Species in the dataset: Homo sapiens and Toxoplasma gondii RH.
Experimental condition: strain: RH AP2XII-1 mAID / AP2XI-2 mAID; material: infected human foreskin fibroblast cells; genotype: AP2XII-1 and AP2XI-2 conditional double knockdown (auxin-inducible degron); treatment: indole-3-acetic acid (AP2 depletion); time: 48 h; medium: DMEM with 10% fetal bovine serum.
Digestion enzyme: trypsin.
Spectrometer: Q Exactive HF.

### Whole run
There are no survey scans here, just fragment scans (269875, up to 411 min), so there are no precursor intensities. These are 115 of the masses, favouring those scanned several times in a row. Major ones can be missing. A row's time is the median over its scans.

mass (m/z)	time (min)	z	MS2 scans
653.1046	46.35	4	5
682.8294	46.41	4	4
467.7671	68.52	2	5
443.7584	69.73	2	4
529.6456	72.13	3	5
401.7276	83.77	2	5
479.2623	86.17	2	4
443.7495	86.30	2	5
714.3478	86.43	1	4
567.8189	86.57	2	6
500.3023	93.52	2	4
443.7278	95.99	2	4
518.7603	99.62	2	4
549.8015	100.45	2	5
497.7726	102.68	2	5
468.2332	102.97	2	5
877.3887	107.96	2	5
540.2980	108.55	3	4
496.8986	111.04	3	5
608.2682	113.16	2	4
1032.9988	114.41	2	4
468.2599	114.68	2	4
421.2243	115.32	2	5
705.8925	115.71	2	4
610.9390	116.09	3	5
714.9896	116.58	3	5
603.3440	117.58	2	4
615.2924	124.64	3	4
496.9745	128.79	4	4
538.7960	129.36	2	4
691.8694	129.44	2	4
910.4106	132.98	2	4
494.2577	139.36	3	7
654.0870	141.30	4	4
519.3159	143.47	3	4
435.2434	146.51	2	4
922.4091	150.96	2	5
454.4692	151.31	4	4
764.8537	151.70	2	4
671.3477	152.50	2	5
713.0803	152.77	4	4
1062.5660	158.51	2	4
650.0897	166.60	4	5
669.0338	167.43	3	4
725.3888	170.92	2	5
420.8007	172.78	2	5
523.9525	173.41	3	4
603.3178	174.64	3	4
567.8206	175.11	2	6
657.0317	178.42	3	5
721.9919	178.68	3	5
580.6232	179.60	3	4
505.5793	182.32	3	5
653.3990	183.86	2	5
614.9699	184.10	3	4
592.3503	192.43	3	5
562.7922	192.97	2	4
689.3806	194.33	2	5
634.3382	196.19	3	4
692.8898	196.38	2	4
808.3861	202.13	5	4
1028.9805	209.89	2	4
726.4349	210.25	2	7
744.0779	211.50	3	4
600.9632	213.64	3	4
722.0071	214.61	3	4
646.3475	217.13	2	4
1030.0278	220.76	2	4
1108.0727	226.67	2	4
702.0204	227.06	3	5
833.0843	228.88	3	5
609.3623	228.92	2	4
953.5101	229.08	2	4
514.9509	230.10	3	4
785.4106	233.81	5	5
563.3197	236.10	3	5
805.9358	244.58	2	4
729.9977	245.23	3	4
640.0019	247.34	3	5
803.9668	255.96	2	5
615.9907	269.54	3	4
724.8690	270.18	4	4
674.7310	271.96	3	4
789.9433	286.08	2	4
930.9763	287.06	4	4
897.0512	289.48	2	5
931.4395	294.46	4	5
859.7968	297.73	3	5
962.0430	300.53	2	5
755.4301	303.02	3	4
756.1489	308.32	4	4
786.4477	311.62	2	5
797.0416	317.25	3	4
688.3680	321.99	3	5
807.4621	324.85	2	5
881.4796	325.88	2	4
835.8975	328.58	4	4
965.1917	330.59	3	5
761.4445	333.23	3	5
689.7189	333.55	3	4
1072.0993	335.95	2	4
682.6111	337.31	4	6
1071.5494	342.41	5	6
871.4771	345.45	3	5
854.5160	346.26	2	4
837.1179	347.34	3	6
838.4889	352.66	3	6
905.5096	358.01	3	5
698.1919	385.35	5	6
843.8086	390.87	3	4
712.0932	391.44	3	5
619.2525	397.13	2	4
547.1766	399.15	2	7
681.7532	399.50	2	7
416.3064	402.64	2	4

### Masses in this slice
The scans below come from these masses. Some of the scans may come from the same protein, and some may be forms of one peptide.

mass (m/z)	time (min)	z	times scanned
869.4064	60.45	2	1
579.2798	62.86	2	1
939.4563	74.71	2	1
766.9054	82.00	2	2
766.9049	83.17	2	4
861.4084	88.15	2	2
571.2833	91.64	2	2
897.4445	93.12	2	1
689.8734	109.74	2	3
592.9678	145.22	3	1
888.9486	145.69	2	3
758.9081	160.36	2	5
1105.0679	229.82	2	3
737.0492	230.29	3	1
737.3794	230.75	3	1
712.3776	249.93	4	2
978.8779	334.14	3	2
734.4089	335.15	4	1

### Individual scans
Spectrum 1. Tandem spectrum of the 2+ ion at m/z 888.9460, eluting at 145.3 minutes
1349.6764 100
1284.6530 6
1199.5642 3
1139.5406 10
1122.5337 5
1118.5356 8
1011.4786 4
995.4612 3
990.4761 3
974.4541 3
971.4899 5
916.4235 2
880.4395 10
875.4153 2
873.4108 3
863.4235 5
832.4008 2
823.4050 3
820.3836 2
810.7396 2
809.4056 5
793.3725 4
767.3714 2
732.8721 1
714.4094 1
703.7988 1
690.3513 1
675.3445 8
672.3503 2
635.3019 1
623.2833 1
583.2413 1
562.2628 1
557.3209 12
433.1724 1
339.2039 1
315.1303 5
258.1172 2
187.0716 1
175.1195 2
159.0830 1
Fragment annotation:
175.12 → y1 +R
557.32 → y4 +WPV
672.35 → y5 +D
809.41 → y6 +H
880.44 → y7 +A
1011.48 → y8 +M
1139.54 → y9 +Q
1349.68 → y11 +PI
675.34 → y11^2
187.07 → b2 +GE
315.13 → b3 +Q
863.42 → y7-NH3
793.37 → b14-NH3^2
339.20 → int. QIP
Rank 1: GEQIPIQMAHDWPVR [99%]

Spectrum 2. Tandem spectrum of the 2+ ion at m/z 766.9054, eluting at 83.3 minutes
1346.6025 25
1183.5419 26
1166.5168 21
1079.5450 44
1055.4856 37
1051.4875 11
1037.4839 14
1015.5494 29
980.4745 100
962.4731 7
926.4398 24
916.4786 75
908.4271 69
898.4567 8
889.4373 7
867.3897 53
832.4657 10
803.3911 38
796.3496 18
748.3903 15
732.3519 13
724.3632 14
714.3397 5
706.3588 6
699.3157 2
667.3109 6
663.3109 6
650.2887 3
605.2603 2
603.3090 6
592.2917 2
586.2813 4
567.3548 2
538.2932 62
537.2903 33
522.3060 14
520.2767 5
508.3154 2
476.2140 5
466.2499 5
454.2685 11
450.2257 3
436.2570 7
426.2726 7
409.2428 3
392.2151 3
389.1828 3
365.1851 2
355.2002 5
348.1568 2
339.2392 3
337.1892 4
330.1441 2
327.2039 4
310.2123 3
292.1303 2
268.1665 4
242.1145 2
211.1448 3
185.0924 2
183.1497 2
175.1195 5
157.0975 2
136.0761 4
Fragment annotation:
392.22 → y4
667.31 → y6 +QM(ox)
796.35 → y7 +E
867.39 → y8 +A
980.47 → y9 +L
1079.55 → y10 +V
454.27 → b5
603.31 → y6-CH4SO
650.29 → y6-NH3
732.35 → y7-CH4SO
803.39 → y8-CH4SO
916.48 → y9-CH4SO
962.47 → y9-H2O
1015.55 → y10-CH4SO
436.26 → b5-H2O
426.27 → a5
242.11 → int. SGP
268.17 → int. GPL
310.21 → int. PLV
355.20 → int. SGPL
Rank 1: VSGPLVLAEQM(ox)SGTK [90%]

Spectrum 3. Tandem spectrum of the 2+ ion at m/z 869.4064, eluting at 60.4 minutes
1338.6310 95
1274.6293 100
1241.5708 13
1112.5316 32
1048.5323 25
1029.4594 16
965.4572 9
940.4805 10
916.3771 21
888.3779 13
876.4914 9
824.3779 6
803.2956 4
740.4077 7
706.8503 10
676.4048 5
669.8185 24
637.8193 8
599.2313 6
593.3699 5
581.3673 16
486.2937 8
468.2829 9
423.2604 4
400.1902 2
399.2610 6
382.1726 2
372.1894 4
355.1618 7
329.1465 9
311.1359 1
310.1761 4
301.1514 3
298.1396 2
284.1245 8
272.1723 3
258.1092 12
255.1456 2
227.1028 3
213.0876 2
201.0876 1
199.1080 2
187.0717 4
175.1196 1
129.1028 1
Fragment annotation:
310.18 → y2 +YK
423.26 → y3 +I
593.37 → y5 +GI
740.41 → y6 +M(ox)
940.48 → y8 +AE
1112.53 → y10 +GD
1241.57 → y11 +E
1338.63 → y12 +P
669.82 → y12^2
187.07 → b2 +GE
258.11 → b3 +A
329.15 → b4 +A
400.19 → b5 +A
129.10 → y1-H2O
676.40 → y6-CH4SO
1048.53 → y10-CH4SO
1274.63 → y12-CH4SO
637.82 → y12-CH4SO^2
311.14 → b4-H2O
382.17 → b5-H2O
301.15 → a4
372.19 → a5
199.11 → int. PE-CO
201.09 → int. EA
227.10 → int. PE
284.12 → int. PEG
298.14 → int. APE
355.16 → int. APEG
599.23 → int. PEGDAE
Rank 1: GEAAAPEGDAEM(ox)GIIYK [99%]

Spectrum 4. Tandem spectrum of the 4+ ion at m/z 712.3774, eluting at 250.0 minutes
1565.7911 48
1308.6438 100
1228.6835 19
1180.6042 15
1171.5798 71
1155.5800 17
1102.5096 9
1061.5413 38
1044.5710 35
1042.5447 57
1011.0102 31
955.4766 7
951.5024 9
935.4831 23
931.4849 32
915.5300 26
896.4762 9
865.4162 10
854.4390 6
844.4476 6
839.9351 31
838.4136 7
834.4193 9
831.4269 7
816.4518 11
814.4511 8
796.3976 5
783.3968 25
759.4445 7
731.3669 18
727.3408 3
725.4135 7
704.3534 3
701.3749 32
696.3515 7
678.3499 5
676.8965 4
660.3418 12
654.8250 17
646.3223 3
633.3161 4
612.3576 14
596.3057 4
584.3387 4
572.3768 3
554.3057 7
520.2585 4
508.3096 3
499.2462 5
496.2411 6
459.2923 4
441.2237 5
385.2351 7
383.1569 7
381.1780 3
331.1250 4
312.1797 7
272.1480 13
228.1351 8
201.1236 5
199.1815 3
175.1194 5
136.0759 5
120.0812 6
Fragment annotation:
175.12 → y1 +R
312.18 → y2 +H
441.22 → y3 +E
554.31 → y4 +L
701.37 → y5 +F
814.45 → y6 +L
1042.54 → y8 +NN
1171.58 → y9 +E
1308.64 → y10 +H
654.83 → y10^2
704.35 → y11^2 +V
1565.79 → y13 +GT
783.40 → y13^2
839.94 → y14^2 +I
896.48 → y15^2 +I
1011.01 → y18^2 +GGD
1061.54 → y19^2 +T
228.14 → b2 +VQ
499.25 → b5 +VGD
725.41 → b7 +IL
646.32 → y10-NH3^2
831.43 → y14-NH3^2
951.50 → b19-NH3^2
201.12 → int. TV
331.13 → int. TGGD
120.08 → imm F
Rank 1: VQVGDILTGGDIIGTVHENNLFLEHR [99%]

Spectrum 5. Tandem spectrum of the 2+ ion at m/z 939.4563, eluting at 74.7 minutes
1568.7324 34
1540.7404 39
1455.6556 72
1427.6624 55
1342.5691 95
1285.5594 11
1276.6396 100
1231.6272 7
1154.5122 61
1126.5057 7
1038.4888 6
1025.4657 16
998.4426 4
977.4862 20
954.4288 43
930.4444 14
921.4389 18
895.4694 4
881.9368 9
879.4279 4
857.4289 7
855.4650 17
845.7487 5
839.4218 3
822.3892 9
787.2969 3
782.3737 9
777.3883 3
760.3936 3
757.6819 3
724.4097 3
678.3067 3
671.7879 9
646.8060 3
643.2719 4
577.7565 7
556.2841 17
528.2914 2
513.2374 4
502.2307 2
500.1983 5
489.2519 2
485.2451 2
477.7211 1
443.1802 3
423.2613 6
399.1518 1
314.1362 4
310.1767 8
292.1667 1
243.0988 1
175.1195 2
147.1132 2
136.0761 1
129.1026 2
Fragment annotation:
147.11 → y1 +K
310.18 → y2 +Y
423.26 → y3 +I
724.41 → y6 +MGI
485.25 → b5
556.28 → b6 +A
782.37 → b8 +PE
954.43 → b10 +GD
477.72 → b10^2
1025.47 → b11 +A
513.24 → b11^2
1154.51 → b12 +E
577.76 → b12^2
1285.56 → b13 +M
643.27 → b13^2
1342.57 → b14 +G
671.79 → b14^2
1455.66 → b15 +I
1568.73 → b16 +I
129.10 → y1-H2O
292.17 → y2-H2O
528.29 → a6
1427.66 → a15
1540.74 → a16
930.44 → p-H2O^2
399.15 → int. PEGD
136.08 → imm Y
Rank 1: RGEAAAPEGDAEMGIIYK [99%]

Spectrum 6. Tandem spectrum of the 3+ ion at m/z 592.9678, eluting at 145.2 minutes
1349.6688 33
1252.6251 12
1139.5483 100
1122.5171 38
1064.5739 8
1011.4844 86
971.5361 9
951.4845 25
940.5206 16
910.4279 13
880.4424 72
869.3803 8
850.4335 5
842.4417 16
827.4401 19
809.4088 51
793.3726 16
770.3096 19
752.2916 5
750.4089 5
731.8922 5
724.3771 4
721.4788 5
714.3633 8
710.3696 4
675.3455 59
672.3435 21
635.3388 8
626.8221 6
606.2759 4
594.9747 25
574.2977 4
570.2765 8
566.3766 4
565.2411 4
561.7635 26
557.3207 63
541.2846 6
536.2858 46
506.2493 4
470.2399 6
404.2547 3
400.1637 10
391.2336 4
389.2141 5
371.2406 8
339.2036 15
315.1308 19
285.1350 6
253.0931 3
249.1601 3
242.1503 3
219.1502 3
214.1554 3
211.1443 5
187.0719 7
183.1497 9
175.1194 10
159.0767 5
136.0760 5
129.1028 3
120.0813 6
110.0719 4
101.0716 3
The same neutral mass as scan 1, in a different charge state and at about the same time. The peaks in common include that scan's y4, y5, y6, y7, y8, y9, y11 and y11^2.
Fragment annotation:
175.12 → y1 +R
371.24 → y3 +PV
557.32 → y4 +W
672.34 → y5 +D
809.41 → y6 +H
880.44 → y7 +A
1011.48 → y8 +M
506.25 → y8^2
1139.55 → y9 +Q
570.28 → y9^2
1252.63 → y10 +I
626.82 → y10^2
1349.67 → y11 +P
675.35 → y11^2
731.89 → y12^2 +I
187.07 → b2 +GE
315.13 → b3 +Q
1122.52 → y9-NH3
561.76 → y9-NH3^2
793.37 → b14-NH3^2
159.08 → a2
183.15 → int. IP-CO
211.14 → int. IP
214.16 → int. QI-CO
242.15 → int. QI
253.09 → int. HD
339.20 → int. QIP
541.28 → int. PIQMA
101.07 → imm Q
110.07 → imm H
Rank 1: GEQIPIQMAHDWPVR [99%]

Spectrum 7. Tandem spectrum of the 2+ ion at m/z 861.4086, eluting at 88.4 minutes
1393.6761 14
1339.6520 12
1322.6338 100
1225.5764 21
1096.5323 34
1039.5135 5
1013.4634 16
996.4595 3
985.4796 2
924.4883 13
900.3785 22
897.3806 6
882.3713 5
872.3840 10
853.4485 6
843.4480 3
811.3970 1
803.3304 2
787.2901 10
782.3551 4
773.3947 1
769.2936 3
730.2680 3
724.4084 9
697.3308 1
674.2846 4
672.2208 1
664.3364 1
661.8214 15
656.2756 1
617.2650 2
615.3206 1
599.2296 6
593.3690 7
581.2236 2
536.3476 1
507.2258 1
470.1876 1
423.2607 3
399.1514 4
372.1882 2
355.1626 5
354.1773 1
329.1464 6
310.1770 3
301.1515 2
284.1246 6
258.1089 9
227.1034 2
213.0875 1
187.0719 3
Compared with scan 3, the neutral mass is about 16.00 Da lighter. The peaks in common include scan 3's b2, b3, b4, y2, y3 and y5. Shifted by that mass: that scan's y6 to 724.41, y8 to 924.49, y10 to 1096.53, y11 to 1225.58, y12 to 1322.63.
Fragment annotation:
310.18 → y2 +YK
423.26 → y3 +I
536.35 → y4 +I
593.37 → y5 +G
724.41 → y6 +M
853.45 → y7 +E
924.49 → y8 +A
1039.51 → y9 +D
1096.53 → y10 +G
1225.58 → y11 +E
1322.63 → y12 +P
661.82 → y12^2
1393.68 → y13 +A
697.33 → y13^2
187.07 → b2 +GE
258.11 → b3 +A
329.15 → b4 +A
301.15 → a4
227.10 → int. PE
284.12 → int. PEG
355.16 → int. APEG
399.15 → int. PEGD
470.19 → int. PEGDA
599.23 → int. PEGDAE
Rank 1: GEAAAPEGDAEMGIIYK [99%]

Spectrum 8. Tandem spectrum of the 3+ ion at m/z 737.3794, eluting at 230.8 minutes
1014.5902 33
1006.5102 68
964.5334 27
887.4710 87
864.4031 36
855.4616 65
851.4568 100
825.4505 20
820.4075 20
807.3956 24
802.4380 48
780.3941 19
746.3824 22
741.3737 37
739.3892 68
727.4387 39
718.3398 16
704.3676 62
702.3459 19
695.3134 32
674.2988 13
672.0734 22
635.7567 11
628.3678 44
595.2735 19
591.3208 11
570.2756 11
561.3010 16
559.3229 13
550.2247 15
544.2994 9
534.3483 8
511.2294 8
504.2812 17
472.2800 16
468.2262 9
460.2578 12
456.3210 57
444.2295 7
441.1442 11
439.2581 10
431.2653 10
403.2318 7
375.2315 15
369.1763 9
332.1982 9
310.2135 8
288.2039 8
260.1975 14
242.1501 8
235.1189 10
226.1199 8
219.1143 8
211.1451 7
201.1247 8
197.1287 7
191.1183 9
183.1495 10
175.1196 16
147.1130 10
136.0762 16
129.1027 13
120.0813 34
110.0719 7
Fragment annotation:
147.11 → y1 +K
260.20 → y2 +L
456.32 → y4 +PV
628.37 → y6 +GD
727.44 → y7 +V
887.47 → y8 +C(cam)
219.11 → b2 +AF
332.20 → b3 +I
460.26 → b4 +Q
559.32 → b5 +V
129.10 → y1-H2O
191.12 → a2
242.15 → int. AGL
310.21 → int. PVL
369.18 → int. VGDP
504.28 → int. IQVY
120.08 → imm F
136.08 → imm Y
Rank 1: AFIQVYEETAGLC(cam)VGDPVLK isolated at M+1 [99%]

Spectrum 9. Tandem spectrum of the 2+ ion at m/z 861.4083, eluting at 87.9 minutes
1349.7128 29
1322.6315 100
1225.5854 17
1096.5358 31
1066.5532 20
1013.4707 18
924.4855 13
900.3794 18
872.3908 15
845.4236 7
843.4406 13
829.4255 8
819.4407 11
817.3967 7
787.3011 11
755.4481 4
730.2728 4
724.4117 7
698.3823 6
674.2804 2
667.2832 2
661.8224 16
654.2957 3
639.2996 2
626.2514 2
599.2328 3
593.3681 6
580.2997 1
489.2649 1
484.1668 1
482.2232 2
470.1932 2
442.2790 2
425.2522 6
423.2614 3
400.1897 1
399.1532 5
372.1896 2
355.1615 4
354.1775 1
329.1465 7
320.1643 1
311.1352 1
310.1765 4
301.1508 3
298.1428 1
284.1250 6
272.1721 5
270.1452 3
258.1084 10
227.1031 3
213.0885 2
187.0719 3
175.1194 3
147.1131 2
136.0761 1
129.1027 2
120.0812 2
Same precursor as scan 7. The peaks in common include scan 7's y3, y5, y6, y8, y10, y11, y12 and y12^2.
Fragment annotation:
147.11 → y1 +K
310.18 → y2 +Y
423.26 → y3 +I
593.37 → y5 +GI
724.41 → y6 +M
924.49 → y8 +AE
1096.54 → y10 +GD
1225.59 → y11 +E
1322.63 → y12 +P
661.82 → y12^2
187.07 → b2 +GE
258.11 → b3 +A
329.15 → b4 +A
129.10 → y1-H2O
311.14 → b4-H2O
301.15 → a4
227.10 → int. PE
284.13 → int. PEG
298.14 → int. APE
355.16 → int. APEG
399.15 → int. PEGD
470.19 → int. PEGDA
599.23 → int. PEGDAE
136.08 → imm Y
Rank 1: GEAAAPEGDAEMGIIYK [99%]

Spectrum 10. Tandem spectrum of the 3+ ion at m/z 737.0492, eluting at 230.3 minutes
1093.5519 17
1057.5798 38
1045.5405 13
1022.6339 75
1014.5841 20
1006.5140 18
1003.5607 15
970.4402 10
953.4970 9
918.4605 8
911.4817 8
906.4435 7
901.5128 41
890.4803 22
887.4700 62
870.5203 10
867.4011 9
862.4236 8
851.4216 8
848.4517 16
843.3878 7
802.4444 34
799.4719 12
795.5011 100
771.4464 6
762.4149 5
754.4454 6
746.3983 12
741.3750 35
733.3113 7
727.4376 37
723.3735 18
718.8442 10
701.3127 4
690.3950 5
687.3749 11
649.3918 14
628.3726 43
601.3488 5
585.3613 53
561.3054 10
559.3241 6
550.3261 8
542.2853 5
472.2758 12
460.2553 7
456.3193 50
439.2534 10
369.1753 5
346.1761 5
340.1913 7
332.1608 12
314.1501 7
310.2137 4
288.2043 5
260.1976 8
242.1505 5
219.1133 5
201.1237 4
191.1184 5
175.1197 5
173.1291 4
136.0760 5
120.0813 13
Fragment annotation:
260.20 → y2 +LK
456.32 → y4 +PV
628.37 → y6 +GD
727.44 → y7 +V
887.47 → y8 +C(cam)
1057.58 → y10 +GL
219.11 → b2 +AF
460.26 → b4 +IQ
559.32 → b5 +V
851.42 → b7 +YE
191.12 → a2
242.15 → int. AGL
310.21 → int. PVL
369.18 → int. VGDP
120.08 → imm F
136.08 → imm Y
Rank 1: AFIQVYEETAGLC(cam)VGDPVLK [99%]

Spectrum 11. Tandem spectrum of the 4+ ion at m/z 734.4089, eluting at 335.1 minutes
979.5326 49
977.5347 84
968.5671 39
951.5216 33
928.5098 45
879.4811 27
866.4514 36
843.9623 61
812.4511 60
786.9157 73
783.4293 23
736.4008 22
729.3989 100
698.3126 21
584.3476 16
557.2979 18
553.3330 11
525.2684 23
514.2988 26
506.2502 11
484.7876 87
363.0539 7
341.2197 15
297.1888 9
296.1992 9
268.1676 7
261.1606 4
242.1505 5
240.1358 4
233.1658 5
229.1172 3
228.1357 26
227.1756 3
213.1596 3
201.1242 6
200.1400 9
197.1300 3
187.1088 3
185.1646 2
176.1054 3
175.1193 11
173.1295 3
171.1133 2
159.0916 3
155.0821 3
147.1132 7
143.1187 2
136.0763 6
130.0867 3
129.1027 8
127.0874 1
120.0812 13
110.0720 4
Fragment annotation:
175.12 → y1 +R
514.30 → y4 +PLE
968.57 → y8
484.79 → y8^2
729.40 → y12^2
786.92 → y13^2 +D
928.51 → y16^2 +GLL
584.35 → b6
812.45 → b8 +VE
127.09 → int. GP-CO
143.12 → int. LG-CO
155.08 → int. GP
171.11 → int. LG
173.13 → int. LS-CO
187.11 → int. SV
200.14 → int. NI-CO
201.12 → int. LS
227.18 → int. LL
228.14 → int. NI
229.12 → int. VE
233.17 → int. IF-CO
242.15 → int. IQ
261.16 → int. IF
268.17 → int. LGP
120.08 → imm F
Rank 1: TGKPLSVELGPGLLDNIFDGIQRPLER [90%]

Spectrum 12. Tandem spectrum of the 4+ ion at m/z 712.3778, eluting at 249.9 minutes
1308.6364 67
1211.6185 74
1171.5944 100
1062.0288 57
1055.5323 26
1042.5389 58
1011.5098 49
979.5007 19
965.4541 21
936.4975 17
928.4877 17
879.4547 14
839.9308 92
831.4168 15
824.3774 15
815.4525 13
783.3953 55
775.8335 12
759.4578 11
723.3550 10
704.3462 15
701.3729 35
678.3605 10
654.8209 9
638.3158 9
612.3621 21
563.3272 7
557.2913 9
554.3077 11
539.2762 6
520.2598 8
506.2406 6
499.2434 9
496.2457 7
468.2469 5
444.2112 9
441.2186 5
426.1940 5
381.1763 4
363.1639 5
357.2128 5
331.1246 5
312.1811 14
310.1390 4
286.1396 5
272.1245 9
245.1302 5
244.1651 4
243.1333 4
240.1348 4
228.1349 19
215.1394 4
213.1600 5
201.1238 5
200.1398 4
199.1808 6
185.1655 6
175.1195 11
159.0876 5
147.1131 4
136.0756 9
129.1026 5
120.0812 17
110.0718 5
Same precursor as scan 4 and at about the same time. Shared peaks include that scan's y5, y8, y9, y10, y10^2, y11^2, y13^2 and y14^2.
Fragment annotation:
175.12 → y1 +R
312.18 → y2 +H
441.22 → y3 +E
554.31 → y4 +L
701.37 → y5 +F
928.49 → y7 +NL
1042.54 → y8 +N
1171.59 → y9 +E
1308.64 → y10 +H
654.82 → y10^2
704.35 → y11^2 +V
783.40 → y13^2 +GT
839.93 → y14^2 +I
228.13 → b2 +VQ
499.24 → b5 +VGD
1055.53 → b11
831.42 → y14-NH3^2
200.14 → a2
201.12 → int. TV
215.14 → int. LT
243.13 → int. LE
272.12 → int. VGD
286.14 → int. GDI
331.12 → int. TGGD
110.07 → imm H
120.08 → imm F
Rank 1: VQVGDILTGGDIIGTVHENNLFLEHR [99%]

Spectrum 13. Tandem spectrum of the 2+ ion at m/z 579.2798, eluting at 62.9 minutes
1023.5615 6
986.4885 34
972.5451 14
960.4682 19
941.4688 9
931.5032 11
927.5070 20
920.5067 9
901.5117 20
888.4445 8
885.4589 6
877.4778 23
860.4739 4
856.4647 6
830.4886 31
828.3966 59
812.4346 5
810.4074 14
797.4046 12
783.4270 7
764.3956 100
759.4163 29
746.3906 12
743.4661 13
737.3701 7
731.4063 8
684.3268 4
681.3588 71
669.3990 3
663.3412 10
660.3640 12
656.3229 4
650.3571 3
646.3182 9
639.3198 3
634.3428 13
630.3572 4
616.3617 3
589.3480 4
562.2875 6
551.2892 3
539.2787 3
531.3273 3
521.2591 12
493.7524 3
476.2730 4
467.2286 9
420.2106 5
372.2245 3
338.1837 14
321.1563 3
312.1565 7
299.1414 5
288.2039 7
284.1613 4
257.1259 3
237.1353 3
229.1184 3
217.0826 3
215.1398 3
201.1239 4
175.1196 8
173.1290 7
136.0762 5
Fragment annotation:
175.12 → y1 +R
338.18 → y2 +Y
467.23 → y3 +E
681.36 → y5 +TL
828.40 → y6 +M(ox)
217.08 → b2 +DT
321.16 → y2-NH3
764.40 → y6-CH4SO
877.48 → y7-CH4SO
312.16 → b3-H2O
136.08 → imm Y
Rank 1: DTIM(ox)TLEYR [99%]

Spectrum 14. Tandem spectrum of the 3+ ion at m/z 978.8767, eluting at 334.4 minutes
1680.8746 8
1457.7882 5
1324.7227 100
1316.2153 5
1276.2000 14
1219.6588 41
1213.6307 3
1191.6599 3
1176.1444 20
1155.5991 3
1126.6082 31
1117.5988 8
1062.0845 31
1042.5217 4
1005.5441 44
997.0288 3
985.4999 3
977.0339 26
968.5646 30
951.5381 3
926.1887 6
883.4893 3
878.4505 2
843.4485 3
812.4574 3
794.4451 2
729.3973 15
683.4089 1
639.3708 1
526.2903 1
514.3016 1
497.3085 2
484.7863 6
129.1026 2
The same neutral mass as scan 11, in a different charge state. Recurring here: scan 11's b8, y4, y8, y8^2 and y12^2.
Fragment annotation:
514.30 → y4
968.56 → y8
484.79 → y8^2
1457.79 → y12
729.40 → y12^2
843.45 → y14^2 +LD
977.03 → y17^2 +PGL
1005.54 → y18^2 +G
1062.08 → y19^2 +L
1126.61 → y20^2 +E
1176.14 → y21^2 +V
1219.66 → y22^2 +S
1276.20 → y23^2 +L
1324.72 → y24^2 +P
883.49 → y24^3
926.19 → y25^3 +K
497.31 → b5
683.41 → b7 +SV
812.46 → b8 +E
951.54 → y8-NH3
1213.63 → y10-NH3
997.03 → y18-NH3^2
1117.60 → y20-H2O^2
794.45 → b8-H2O
526.29 → int. PLSVE
639.37 → int. PLSVEL
Rank 1: TGKPLSVELGPGLLDNIFDGIQRPLER [99%]

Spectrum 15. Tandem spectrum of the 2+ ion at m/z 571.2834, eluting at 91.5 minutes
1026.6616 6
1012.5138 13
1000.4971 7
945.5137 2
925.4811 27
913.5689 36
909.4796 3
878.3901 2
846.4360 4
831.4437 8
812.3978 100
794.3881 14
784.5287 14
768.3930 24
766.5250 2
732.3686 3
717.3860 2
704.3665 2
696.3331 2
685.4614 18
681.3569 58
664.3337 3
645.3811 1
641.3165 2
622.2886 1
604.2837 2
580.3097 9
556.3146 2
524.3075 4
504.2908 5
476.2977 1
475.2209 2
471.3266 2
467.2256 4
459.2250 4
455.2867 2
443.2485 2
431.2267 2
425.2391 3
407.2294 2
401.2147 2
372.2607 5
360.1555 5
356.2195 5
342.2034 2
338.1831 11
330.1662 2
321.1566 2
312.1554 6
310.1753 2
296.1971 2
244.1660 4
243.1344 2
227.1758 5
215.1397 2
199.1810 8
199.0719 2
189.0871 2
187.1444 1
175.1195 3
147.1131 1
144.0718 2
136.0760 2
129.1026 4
Against scan 13, the neutral mass is about 15.99 Da lighter. The peaks in common include scan 13's y1, y2, y3 and y5. Moved by the same mass: that scan's y6 to 812.40.
Fragment annotation:
175.12 → y1 +R
338.18 → y2 +Y
467.23 → y3 +E
580.31 → y4 +L
681.36 → y5 +T
812.40 → y6 +M
925.48 → y7 +I
330.17 → b3 +DTI
321.16 → y2-NH3
664.33 → y5-NH3
794.39 → y6-H2O
199.07 → b2-H2O
312.16 → b3-H2O
189.09 → a2
187.14 → int. TI-CO
215.14 → int. TI
243.13 → int. LE
475.22 → int. MTLE
136.08 → imm Y
Rank 1: DTIMTLEYR [99%]

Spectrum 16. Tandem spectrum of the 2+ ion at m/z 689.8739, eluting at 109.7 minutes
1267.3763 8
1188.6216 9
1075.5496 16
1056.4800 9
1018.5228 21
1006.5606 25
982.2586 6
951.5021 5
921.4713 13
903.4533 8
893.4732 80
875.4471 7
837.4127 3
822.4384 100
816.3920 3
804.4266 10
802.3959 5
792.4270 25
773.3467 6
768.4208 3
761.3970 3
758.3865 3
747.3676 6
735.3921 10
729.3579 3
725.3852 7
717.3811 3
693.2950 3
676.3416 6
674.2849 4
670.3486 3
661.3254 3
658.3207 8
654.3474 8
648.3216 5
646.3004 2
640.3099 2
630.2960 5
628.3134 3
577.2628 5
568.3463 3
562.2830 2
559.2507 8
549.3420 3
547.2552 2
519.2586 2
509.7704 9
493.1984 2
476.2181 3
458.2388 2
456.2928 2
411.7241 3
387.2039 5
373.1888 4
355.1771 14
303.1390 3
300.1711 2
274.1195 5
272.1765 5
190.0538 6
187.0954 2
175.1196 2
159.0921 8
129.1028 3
Fragment annotation:
654.35 → y6
822.44 → y8 +PA
411.72 → y8^2
893.47 → y9 +A
1006.56 → y10 +I
373.19 → b3 +VSW
129.10 → y1-H2O
804.43 → y8-H2O
355.18 → b3-H2O
272.18 → int. WI-CO
274.12 → int. SW
300.17 → int. WI
387.20 → int. SWI
458.24 → int. SWIA
476.22 → int. PAGSY
577.26 → int. PAGSYT
159.09 → imm W
Rank 1: VSWIAPAGSYTVK [90%]

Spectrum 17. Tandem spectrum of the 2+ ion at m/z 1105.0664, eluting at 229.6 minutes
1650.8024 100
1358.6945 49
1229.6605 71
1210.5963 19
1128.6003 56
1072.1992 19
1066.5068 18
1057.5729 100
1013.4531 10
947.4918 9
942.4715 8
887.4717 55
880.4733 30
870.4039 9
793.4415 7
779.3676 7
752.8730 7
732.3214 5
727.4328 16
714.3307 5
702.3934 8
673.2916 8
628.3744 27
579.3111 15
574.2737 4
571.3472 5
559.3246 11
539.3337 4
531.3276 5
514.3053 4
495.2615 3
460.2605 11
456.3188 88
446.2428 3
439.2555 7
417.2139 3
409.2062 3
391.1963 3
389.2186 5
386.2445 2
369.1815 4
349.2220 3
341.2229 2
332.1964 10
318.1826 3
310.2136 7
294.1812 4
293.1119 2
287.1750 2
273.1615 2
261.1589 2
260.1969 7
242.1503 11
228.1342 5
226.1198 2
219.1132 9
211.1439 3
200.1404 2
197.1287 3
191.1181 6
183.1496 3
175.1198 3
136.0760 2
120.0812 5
The same neutral mass as scan 10, at another charge. Shared peaks include that scan's b4, b5, y2, y4, y6, y7, y8 and y10.
Fragment annotation:
260.20 → y2 +LK
456.32 → y4 +PV
571.35 → y5 +D
628.37 → y6 +G
727.43 → y7 +V
887.47 → y8 +C(cam)
1057.57 → y10 +GL
1128.60 → y11 +A
1229.66 → y12 +T
1358.69 → y13 +E
1650.80 → y15 +YE
219.11 → b2 +AF
332.20 → b3 +I
460.26 → b4 +Q
559.32 → b5 +V
191.12 → a2
531.33 → a5
197.13 → int. PV
200.14 → int. QV-CO
228.13 → int. QV
242.15 → int. IQ
261.16 → int. FI
293.11 → int. YE
310.21 → int. PVL
389.22 → int. FIQ
391.20 → int. QVY
120.08 → imm F
136.08 → imm Y
Rank 1: AFIQVYEETAGLC(cam)VGDPVLK [99%]

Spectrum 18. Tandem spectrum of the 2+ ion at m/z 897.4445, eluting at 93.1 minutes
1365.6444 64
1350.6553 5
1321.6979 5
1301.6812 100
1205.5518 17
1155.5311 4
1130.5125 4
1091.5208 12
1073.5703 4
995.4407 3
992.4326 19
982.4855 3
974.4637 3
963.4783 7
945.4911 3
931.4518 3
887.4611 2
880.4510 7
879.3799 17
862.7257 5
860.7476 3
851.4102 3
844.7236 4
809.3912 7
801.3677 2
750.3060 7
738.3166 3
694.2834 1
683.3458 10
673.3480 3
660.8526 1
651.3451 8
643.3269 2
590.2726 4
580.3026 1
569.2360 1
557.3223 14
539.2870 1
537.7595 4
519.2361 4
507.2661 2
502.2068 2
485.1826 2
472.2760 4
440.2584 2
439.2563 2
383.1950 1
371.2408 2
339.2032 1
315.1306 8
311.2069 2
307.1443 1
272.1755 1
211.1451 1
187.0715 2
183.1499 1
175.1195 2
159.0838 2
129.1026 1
Fragment annotation:
175.12 → y1 +R
371.24 → y3 +PV
557.32 → y4 +W
880.45 → y7 +AHD
1155.53 → y9 +QM(ox)
683.35 → y11^2 +PI
187.07 → b2 +GE
315.13 → b3 +Q
963.48 → y8-CH4SO
1301.68 → y11-CH4SO
651.35 → y11-CH4SO^2
507.27 → b5-H2O
801.37 → b14-NH3^2
Rank 1: GEQIPIQM(ox)AHDWPVR isolated at M+1 [85%]

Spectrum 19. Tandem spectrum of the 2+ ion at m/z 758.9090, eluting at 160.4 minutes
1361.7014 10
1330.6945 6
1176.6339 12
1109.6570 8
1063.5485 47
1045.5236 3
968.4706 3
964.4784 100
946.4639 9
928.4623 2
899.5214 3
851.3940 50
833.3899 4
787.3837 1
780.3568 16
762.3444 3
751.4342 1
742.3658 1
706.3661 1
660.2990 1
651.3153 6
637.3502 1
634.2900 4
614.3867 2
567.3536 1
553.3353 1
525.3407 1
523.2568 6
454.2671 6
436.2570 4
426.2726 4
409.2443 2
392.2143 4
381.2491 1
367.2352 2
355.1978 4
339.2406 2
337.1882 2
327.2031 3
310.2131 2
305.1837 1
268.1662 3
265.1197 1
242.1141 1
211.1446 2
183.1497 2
Compared with scan 2, this peptide measures about 15.99 Da lighter. Recurring here: scan 2's b5 and y4. Shifted by that mass: scan 2's y6 to 651.32, y7 to 780.36, y8 to 851.39, y9 to 964.48, y10 to 1063.55.
Fragment annotation:
305.18 → y3 +GTK
392.21 → y4 +S
523.26 → y5 +M
651.32 → y6 +Q
780.36 → y7 +E
851.39 → y8 +A
964.48 → y9 +L
1063.55 → y10 +V
1176.63 → y11 +L
637.35 → y12^2 +P
454.27 → b5
553.34 → b6 +V
634.29 → y6-NH3
762.34 → y7-H2O
833.39 → y8-H2O
946.46 → y9-H2O
436.26 → b5-H2O
426.27 → a5
525.34 → a6
183.15 → int. PL-CO
211.14 → int. PL
242.11 → int. SGP
268.17 → int. GPL
310.21 → int. PLV
355.20 → int. SGPL
367.24 → int. GPLV
Rank 1: VSGPLVLAEQMSGTK [99%]

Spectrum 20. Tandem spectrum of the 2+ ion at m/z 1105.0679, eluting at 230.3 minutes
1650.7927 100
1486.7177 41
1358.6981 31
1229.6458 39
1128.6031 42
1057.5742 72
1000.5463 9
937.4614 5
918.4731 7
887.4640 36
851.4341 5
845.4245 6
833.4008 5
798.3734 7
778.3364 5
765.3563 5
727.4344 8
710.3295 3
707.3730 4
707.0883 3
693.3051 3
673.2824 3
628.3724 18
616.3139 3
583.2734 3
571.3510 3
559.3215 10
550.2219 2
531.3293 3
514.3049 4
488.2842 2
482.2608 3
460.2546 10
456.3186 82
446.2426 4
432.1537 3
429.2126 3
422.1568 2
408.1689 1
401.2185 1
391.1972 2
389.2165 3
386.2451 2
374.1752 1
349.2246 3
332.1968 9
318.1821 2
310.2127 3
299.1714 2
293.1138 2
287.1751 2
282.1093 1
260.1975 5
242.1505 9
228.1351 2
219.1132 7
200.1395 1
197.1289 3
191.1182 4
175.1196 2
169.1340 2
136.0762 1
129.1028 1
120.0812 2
The same precursor as scan 17. Shared peaks include scan 17's y6, y7, y8, y10, y11, y12, y13 and y15.
Fragment annotation:
260.20 → y2 +LK
456.32 → y4 +PV
571.35 → y5 +D
628.37 → y6 +G
727.43 → y7 +V
887.46 → y8 +C(cam)
1000.55 → y9 +L
1057.57 → y10 +G
1128.60 → y11 +A
1229.65 → y12 +T
1358.70 → y13 +E
1650.79 → y15 +YE
219.11 → b2 +AF
332.20 → b3 +I
460.25 → b4 +Q
559.32 → b5 +V
851.43 → b7 +YE
129.10 → y1-H2O
191.12 → a2
531.33 → a5
169.13 → int. PV-CO
197.13 → int. PV
200.14 → int. QV-CO
228.14 → int. QV
242.15 → int. IQ
293.11 → int. YE
310.21 → int. PVL
389.22 → int. FIQ
391.20 → int. QVY
422.16 → int. YEE
432.15 → int. C(cam)VGD
488.28 → int. FIQV
120.08 → imm F
136.08 → imm Y
Rank 1: AFIQVYEETAGLC(cam)VGDPVLK [99%]

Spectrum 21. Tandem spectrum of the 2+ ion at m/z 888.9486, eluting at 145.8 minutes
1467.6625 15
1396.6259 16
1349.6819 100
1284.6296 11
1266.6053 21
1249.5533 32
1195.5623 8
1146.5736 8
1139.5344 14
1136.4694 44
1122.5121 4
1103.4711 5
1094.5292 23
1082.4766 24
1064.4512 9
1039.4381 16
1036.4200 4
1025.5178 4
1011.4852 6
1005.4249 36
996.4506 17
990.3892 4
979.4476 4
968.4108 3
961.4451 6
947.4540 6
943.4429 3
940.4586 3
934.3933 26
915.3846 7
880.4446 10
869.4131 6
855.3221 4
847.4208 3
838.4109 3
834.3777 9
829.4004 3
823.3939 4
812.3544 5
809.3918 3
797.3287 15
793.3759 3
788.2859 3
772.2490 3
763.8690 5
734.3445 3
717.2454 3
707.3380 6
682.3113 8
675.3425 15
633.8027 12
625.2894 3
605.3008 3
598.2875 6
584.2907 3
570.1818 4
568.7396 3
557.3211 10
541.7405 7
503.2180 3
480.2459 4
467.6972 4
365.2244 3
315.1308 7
The same neutral mass as scan 6, in a different charge state. The peaks in common include scan 6's b3, y4, y7, y8, y9, y11 and y11^2.
Fragment annotation:
557.32 → y4
880.44 → y7 +AHD
1011.49 → y8 +M
1139.53 → y9 +Q
1349.68 → y11 +PI
675.34 → y11^2
315.13 → b3 +GEQ
1122.51 → y9-NH3
793.38 → b14-NH3^2
Rank 1: GEQIPIQMAHDWPVR [99%]

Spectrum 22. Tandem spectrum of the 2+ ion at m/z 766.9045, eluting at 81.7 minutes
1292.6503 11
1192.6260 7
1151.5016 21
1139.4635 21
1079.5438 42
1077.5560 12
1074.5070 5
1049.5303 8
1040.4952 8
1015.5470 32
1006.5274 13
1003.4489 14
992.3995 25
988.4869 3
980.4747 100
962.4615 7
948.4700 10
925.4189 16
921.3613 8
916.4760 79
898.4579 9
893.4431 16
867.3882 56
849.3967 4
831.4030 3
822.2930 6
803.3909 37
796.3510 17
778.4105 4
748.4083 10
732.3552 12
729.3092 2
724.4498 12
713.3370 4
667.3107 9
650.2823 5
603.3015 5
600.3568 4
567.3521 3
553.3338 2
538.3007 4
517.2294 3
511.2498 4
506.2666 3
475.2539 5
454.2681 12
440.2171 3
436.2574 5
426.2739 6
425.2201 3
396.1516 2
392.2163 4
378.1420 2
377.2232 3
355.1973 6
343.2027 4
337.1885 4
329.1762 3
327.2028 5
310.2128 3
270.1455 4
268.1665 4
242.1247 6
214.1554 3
Same precursor as scan 2, but 2 min earlier. Recurring here: that scan's b5, y4, y6, y7, y8, y9 and y10.
Fragment annotation:
392.22 → y4
667.31 → y6 +QM(ox)
796.35 → y7 +E
867.39 → y8 +A
980.47 → y9 +L
1079.54 → y10 +V
1192.63 → y11 +L
454.27 → b5
553.33 → b6 +V
475.25 → y5-CH4SO
650.28 → y6-NH3
732.36 → y7-CH4SO
803.39 → y8-CH4SO
916.48 → y9-CH4SO
962.46 → y9-H2O
1015.55 → y10-CH4SO
436.26 → b5-H2O
426.27 → a5
268.17 → int. GPL
310.21 → int. PLV
355.20 → int. SGPL
Rank 1: VSGPLVLAEQM(ox)SGTK [99%]
Another precursor seems to contribute: QLSQALDTSNVMVK, charge 2, m/z 767.41; its peaks: y3 377.22, y7 778.41, y8 893.44, y9 1006.53, y12 1292.65

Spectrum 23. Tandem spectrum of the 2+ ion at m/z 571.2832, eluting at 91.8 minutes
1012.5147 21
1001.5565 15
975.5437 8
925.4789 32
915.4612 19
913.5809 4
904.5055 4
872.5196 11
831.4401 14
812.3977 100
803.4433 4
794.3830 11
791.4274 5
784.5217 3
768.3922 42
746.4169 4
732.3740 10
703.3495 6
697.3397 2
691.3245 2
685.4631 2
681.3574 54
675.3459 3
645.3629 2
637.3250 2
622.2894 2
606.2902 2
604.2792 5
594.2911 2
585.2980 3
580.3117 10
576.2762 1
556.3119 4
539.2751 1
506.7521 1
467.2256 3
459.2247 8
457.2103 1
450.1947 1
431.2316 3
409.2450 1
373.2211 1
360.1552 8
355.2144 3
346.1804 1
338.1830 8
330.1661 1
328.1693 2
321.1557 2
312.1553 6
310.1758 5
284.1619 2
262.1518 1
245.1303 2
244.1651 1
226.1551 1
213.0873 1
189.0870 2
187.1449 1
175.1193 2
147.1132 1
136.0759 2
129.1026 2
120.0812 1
The same precursor as scan 15 and at about the same time. The peaks in common include that scan's b3, y1, y2, y3, y4, y5, y6 and y7.
Fragment annotation:
175.12 → y1 +R
338.18 → y2 +Y
467.23 → y3 +E
580.31 → y4 +L
681.36 → y5 +T
812.40 → y6 +M
925.48 → y7 +I
330.17 → b3 +DTI
675.35 → b6 +MTL
321.16 → y2-NH3
450.19 → y3-NH3
794.38 → y6-H2O
312.16 → b3-H2O
189.09 → a2
245.13 → int. IM
328.17 → int. TIM-H2O
346.18 → int. TIM
136.08 → imm Y
Rank 1: DTIMTLEYR [99%]

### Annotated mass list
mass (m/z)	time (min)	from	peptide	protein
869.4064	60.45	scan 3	GEAAAPEGDAEM(ox)GIIYK	H(+)-transporting two-sector ATPase (A0A7J6K2L3)
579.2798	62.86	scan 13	DTIM(ox)TLEYR	H(+)-transporting two-sector ATPase (A0A7J6K2L3)
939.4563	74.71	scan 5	RGEAAAPEGDAEMGIIYK	H(+)-transporting two-sector ATPase (A0A7J6K2L3)
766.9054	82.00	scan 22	VSGPLVLAEQM(ox)SGTK	H(+)-transporting two-sector ATPase (A0A7J6K2L3)
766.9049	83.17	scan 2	VSGPLVLAEQM(ox)SGTK	H(+)-transporting two-sector ATPase (A0A7J6K2L3)
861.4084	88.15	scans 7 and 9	GEAAAPEGDAEMGIIYK	H(+)-transporting two-sector ATPase (A0A7J6K2L3)
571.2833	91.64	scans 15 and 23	DTIMTLEYR	H(+)-transporting two-sector ATPase (A0A7J6K2L3)
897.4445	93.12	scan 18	GEQIPIQM(ox)AHDWPVR isolated at M+1	H(+)-transporting two-sector ATPase (A0A7J6K2L3)
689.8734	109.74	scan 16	VSWIAPAGSYTVK	H(+)-transporting two-sector ATPase (A0A7J6K2L3)
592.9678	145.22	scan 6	GEQIPIQMAHDWPVR	H(+)-transporting two-sector ATPase (A0A7J6K2L3)
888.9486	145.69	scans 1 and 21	GEQIPIQMAHDWPVR	H(+)-transporting two-sector ATPase (A0A7J6K2L3)
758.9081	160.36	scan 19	VSGPLVLAEQMSGTK	H(+)-transporting two-sector ATPase (A0A7J6K2L3)
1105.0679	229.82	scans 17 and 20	AFIQVYEETAGLC(cam)VGDPVLK	H(+)-transporting two-sector ATPase (A0A7J6K2L3)
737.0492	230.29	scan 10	AFIQVYEETAGLC(cam)VGDPVLK	H(+)-transporting two-sector ATPase (A0A7J6K2L3)
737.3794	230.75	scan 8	AFIQVYEETAGLC(cam)VGDPVLK isolated at M+1	H(+)-transporting two-sector ATPase (A0A7J6K2L3)
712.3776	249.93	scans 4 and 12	VQVGDILTGGDIIGTVHENNLFLEHR	H(+)-transporting two-sector ATPase (A0A7J6K2L3)
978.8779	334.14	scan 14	TGKPLSVELGPGLLDNIFDGIQRPLER	H(+)-transporting two-sector ATPase (A0A7J6K2L3)
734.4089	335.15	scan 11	TGKPLSVELGPGLLDNIFDGIQRPLER	H(+)-transporting two-sector ATPase (A0A7J6K2L3)

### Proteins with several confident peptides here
- Scans 1, 2, 3, 4, 5, 6, 7, 8, 9, 10, 11, 12, 13, 14, 15, 16, 17, 18, 19, 20, 21, 22 and 23: 9 peptides of H(+)-transporting two-sector ATPase (TGRH88_072780, A0A7J6K2L3, Toxoplasma gondii). These scans cover residues 4-36, 60-106, 139-164 and 175-211 of its 616 residues.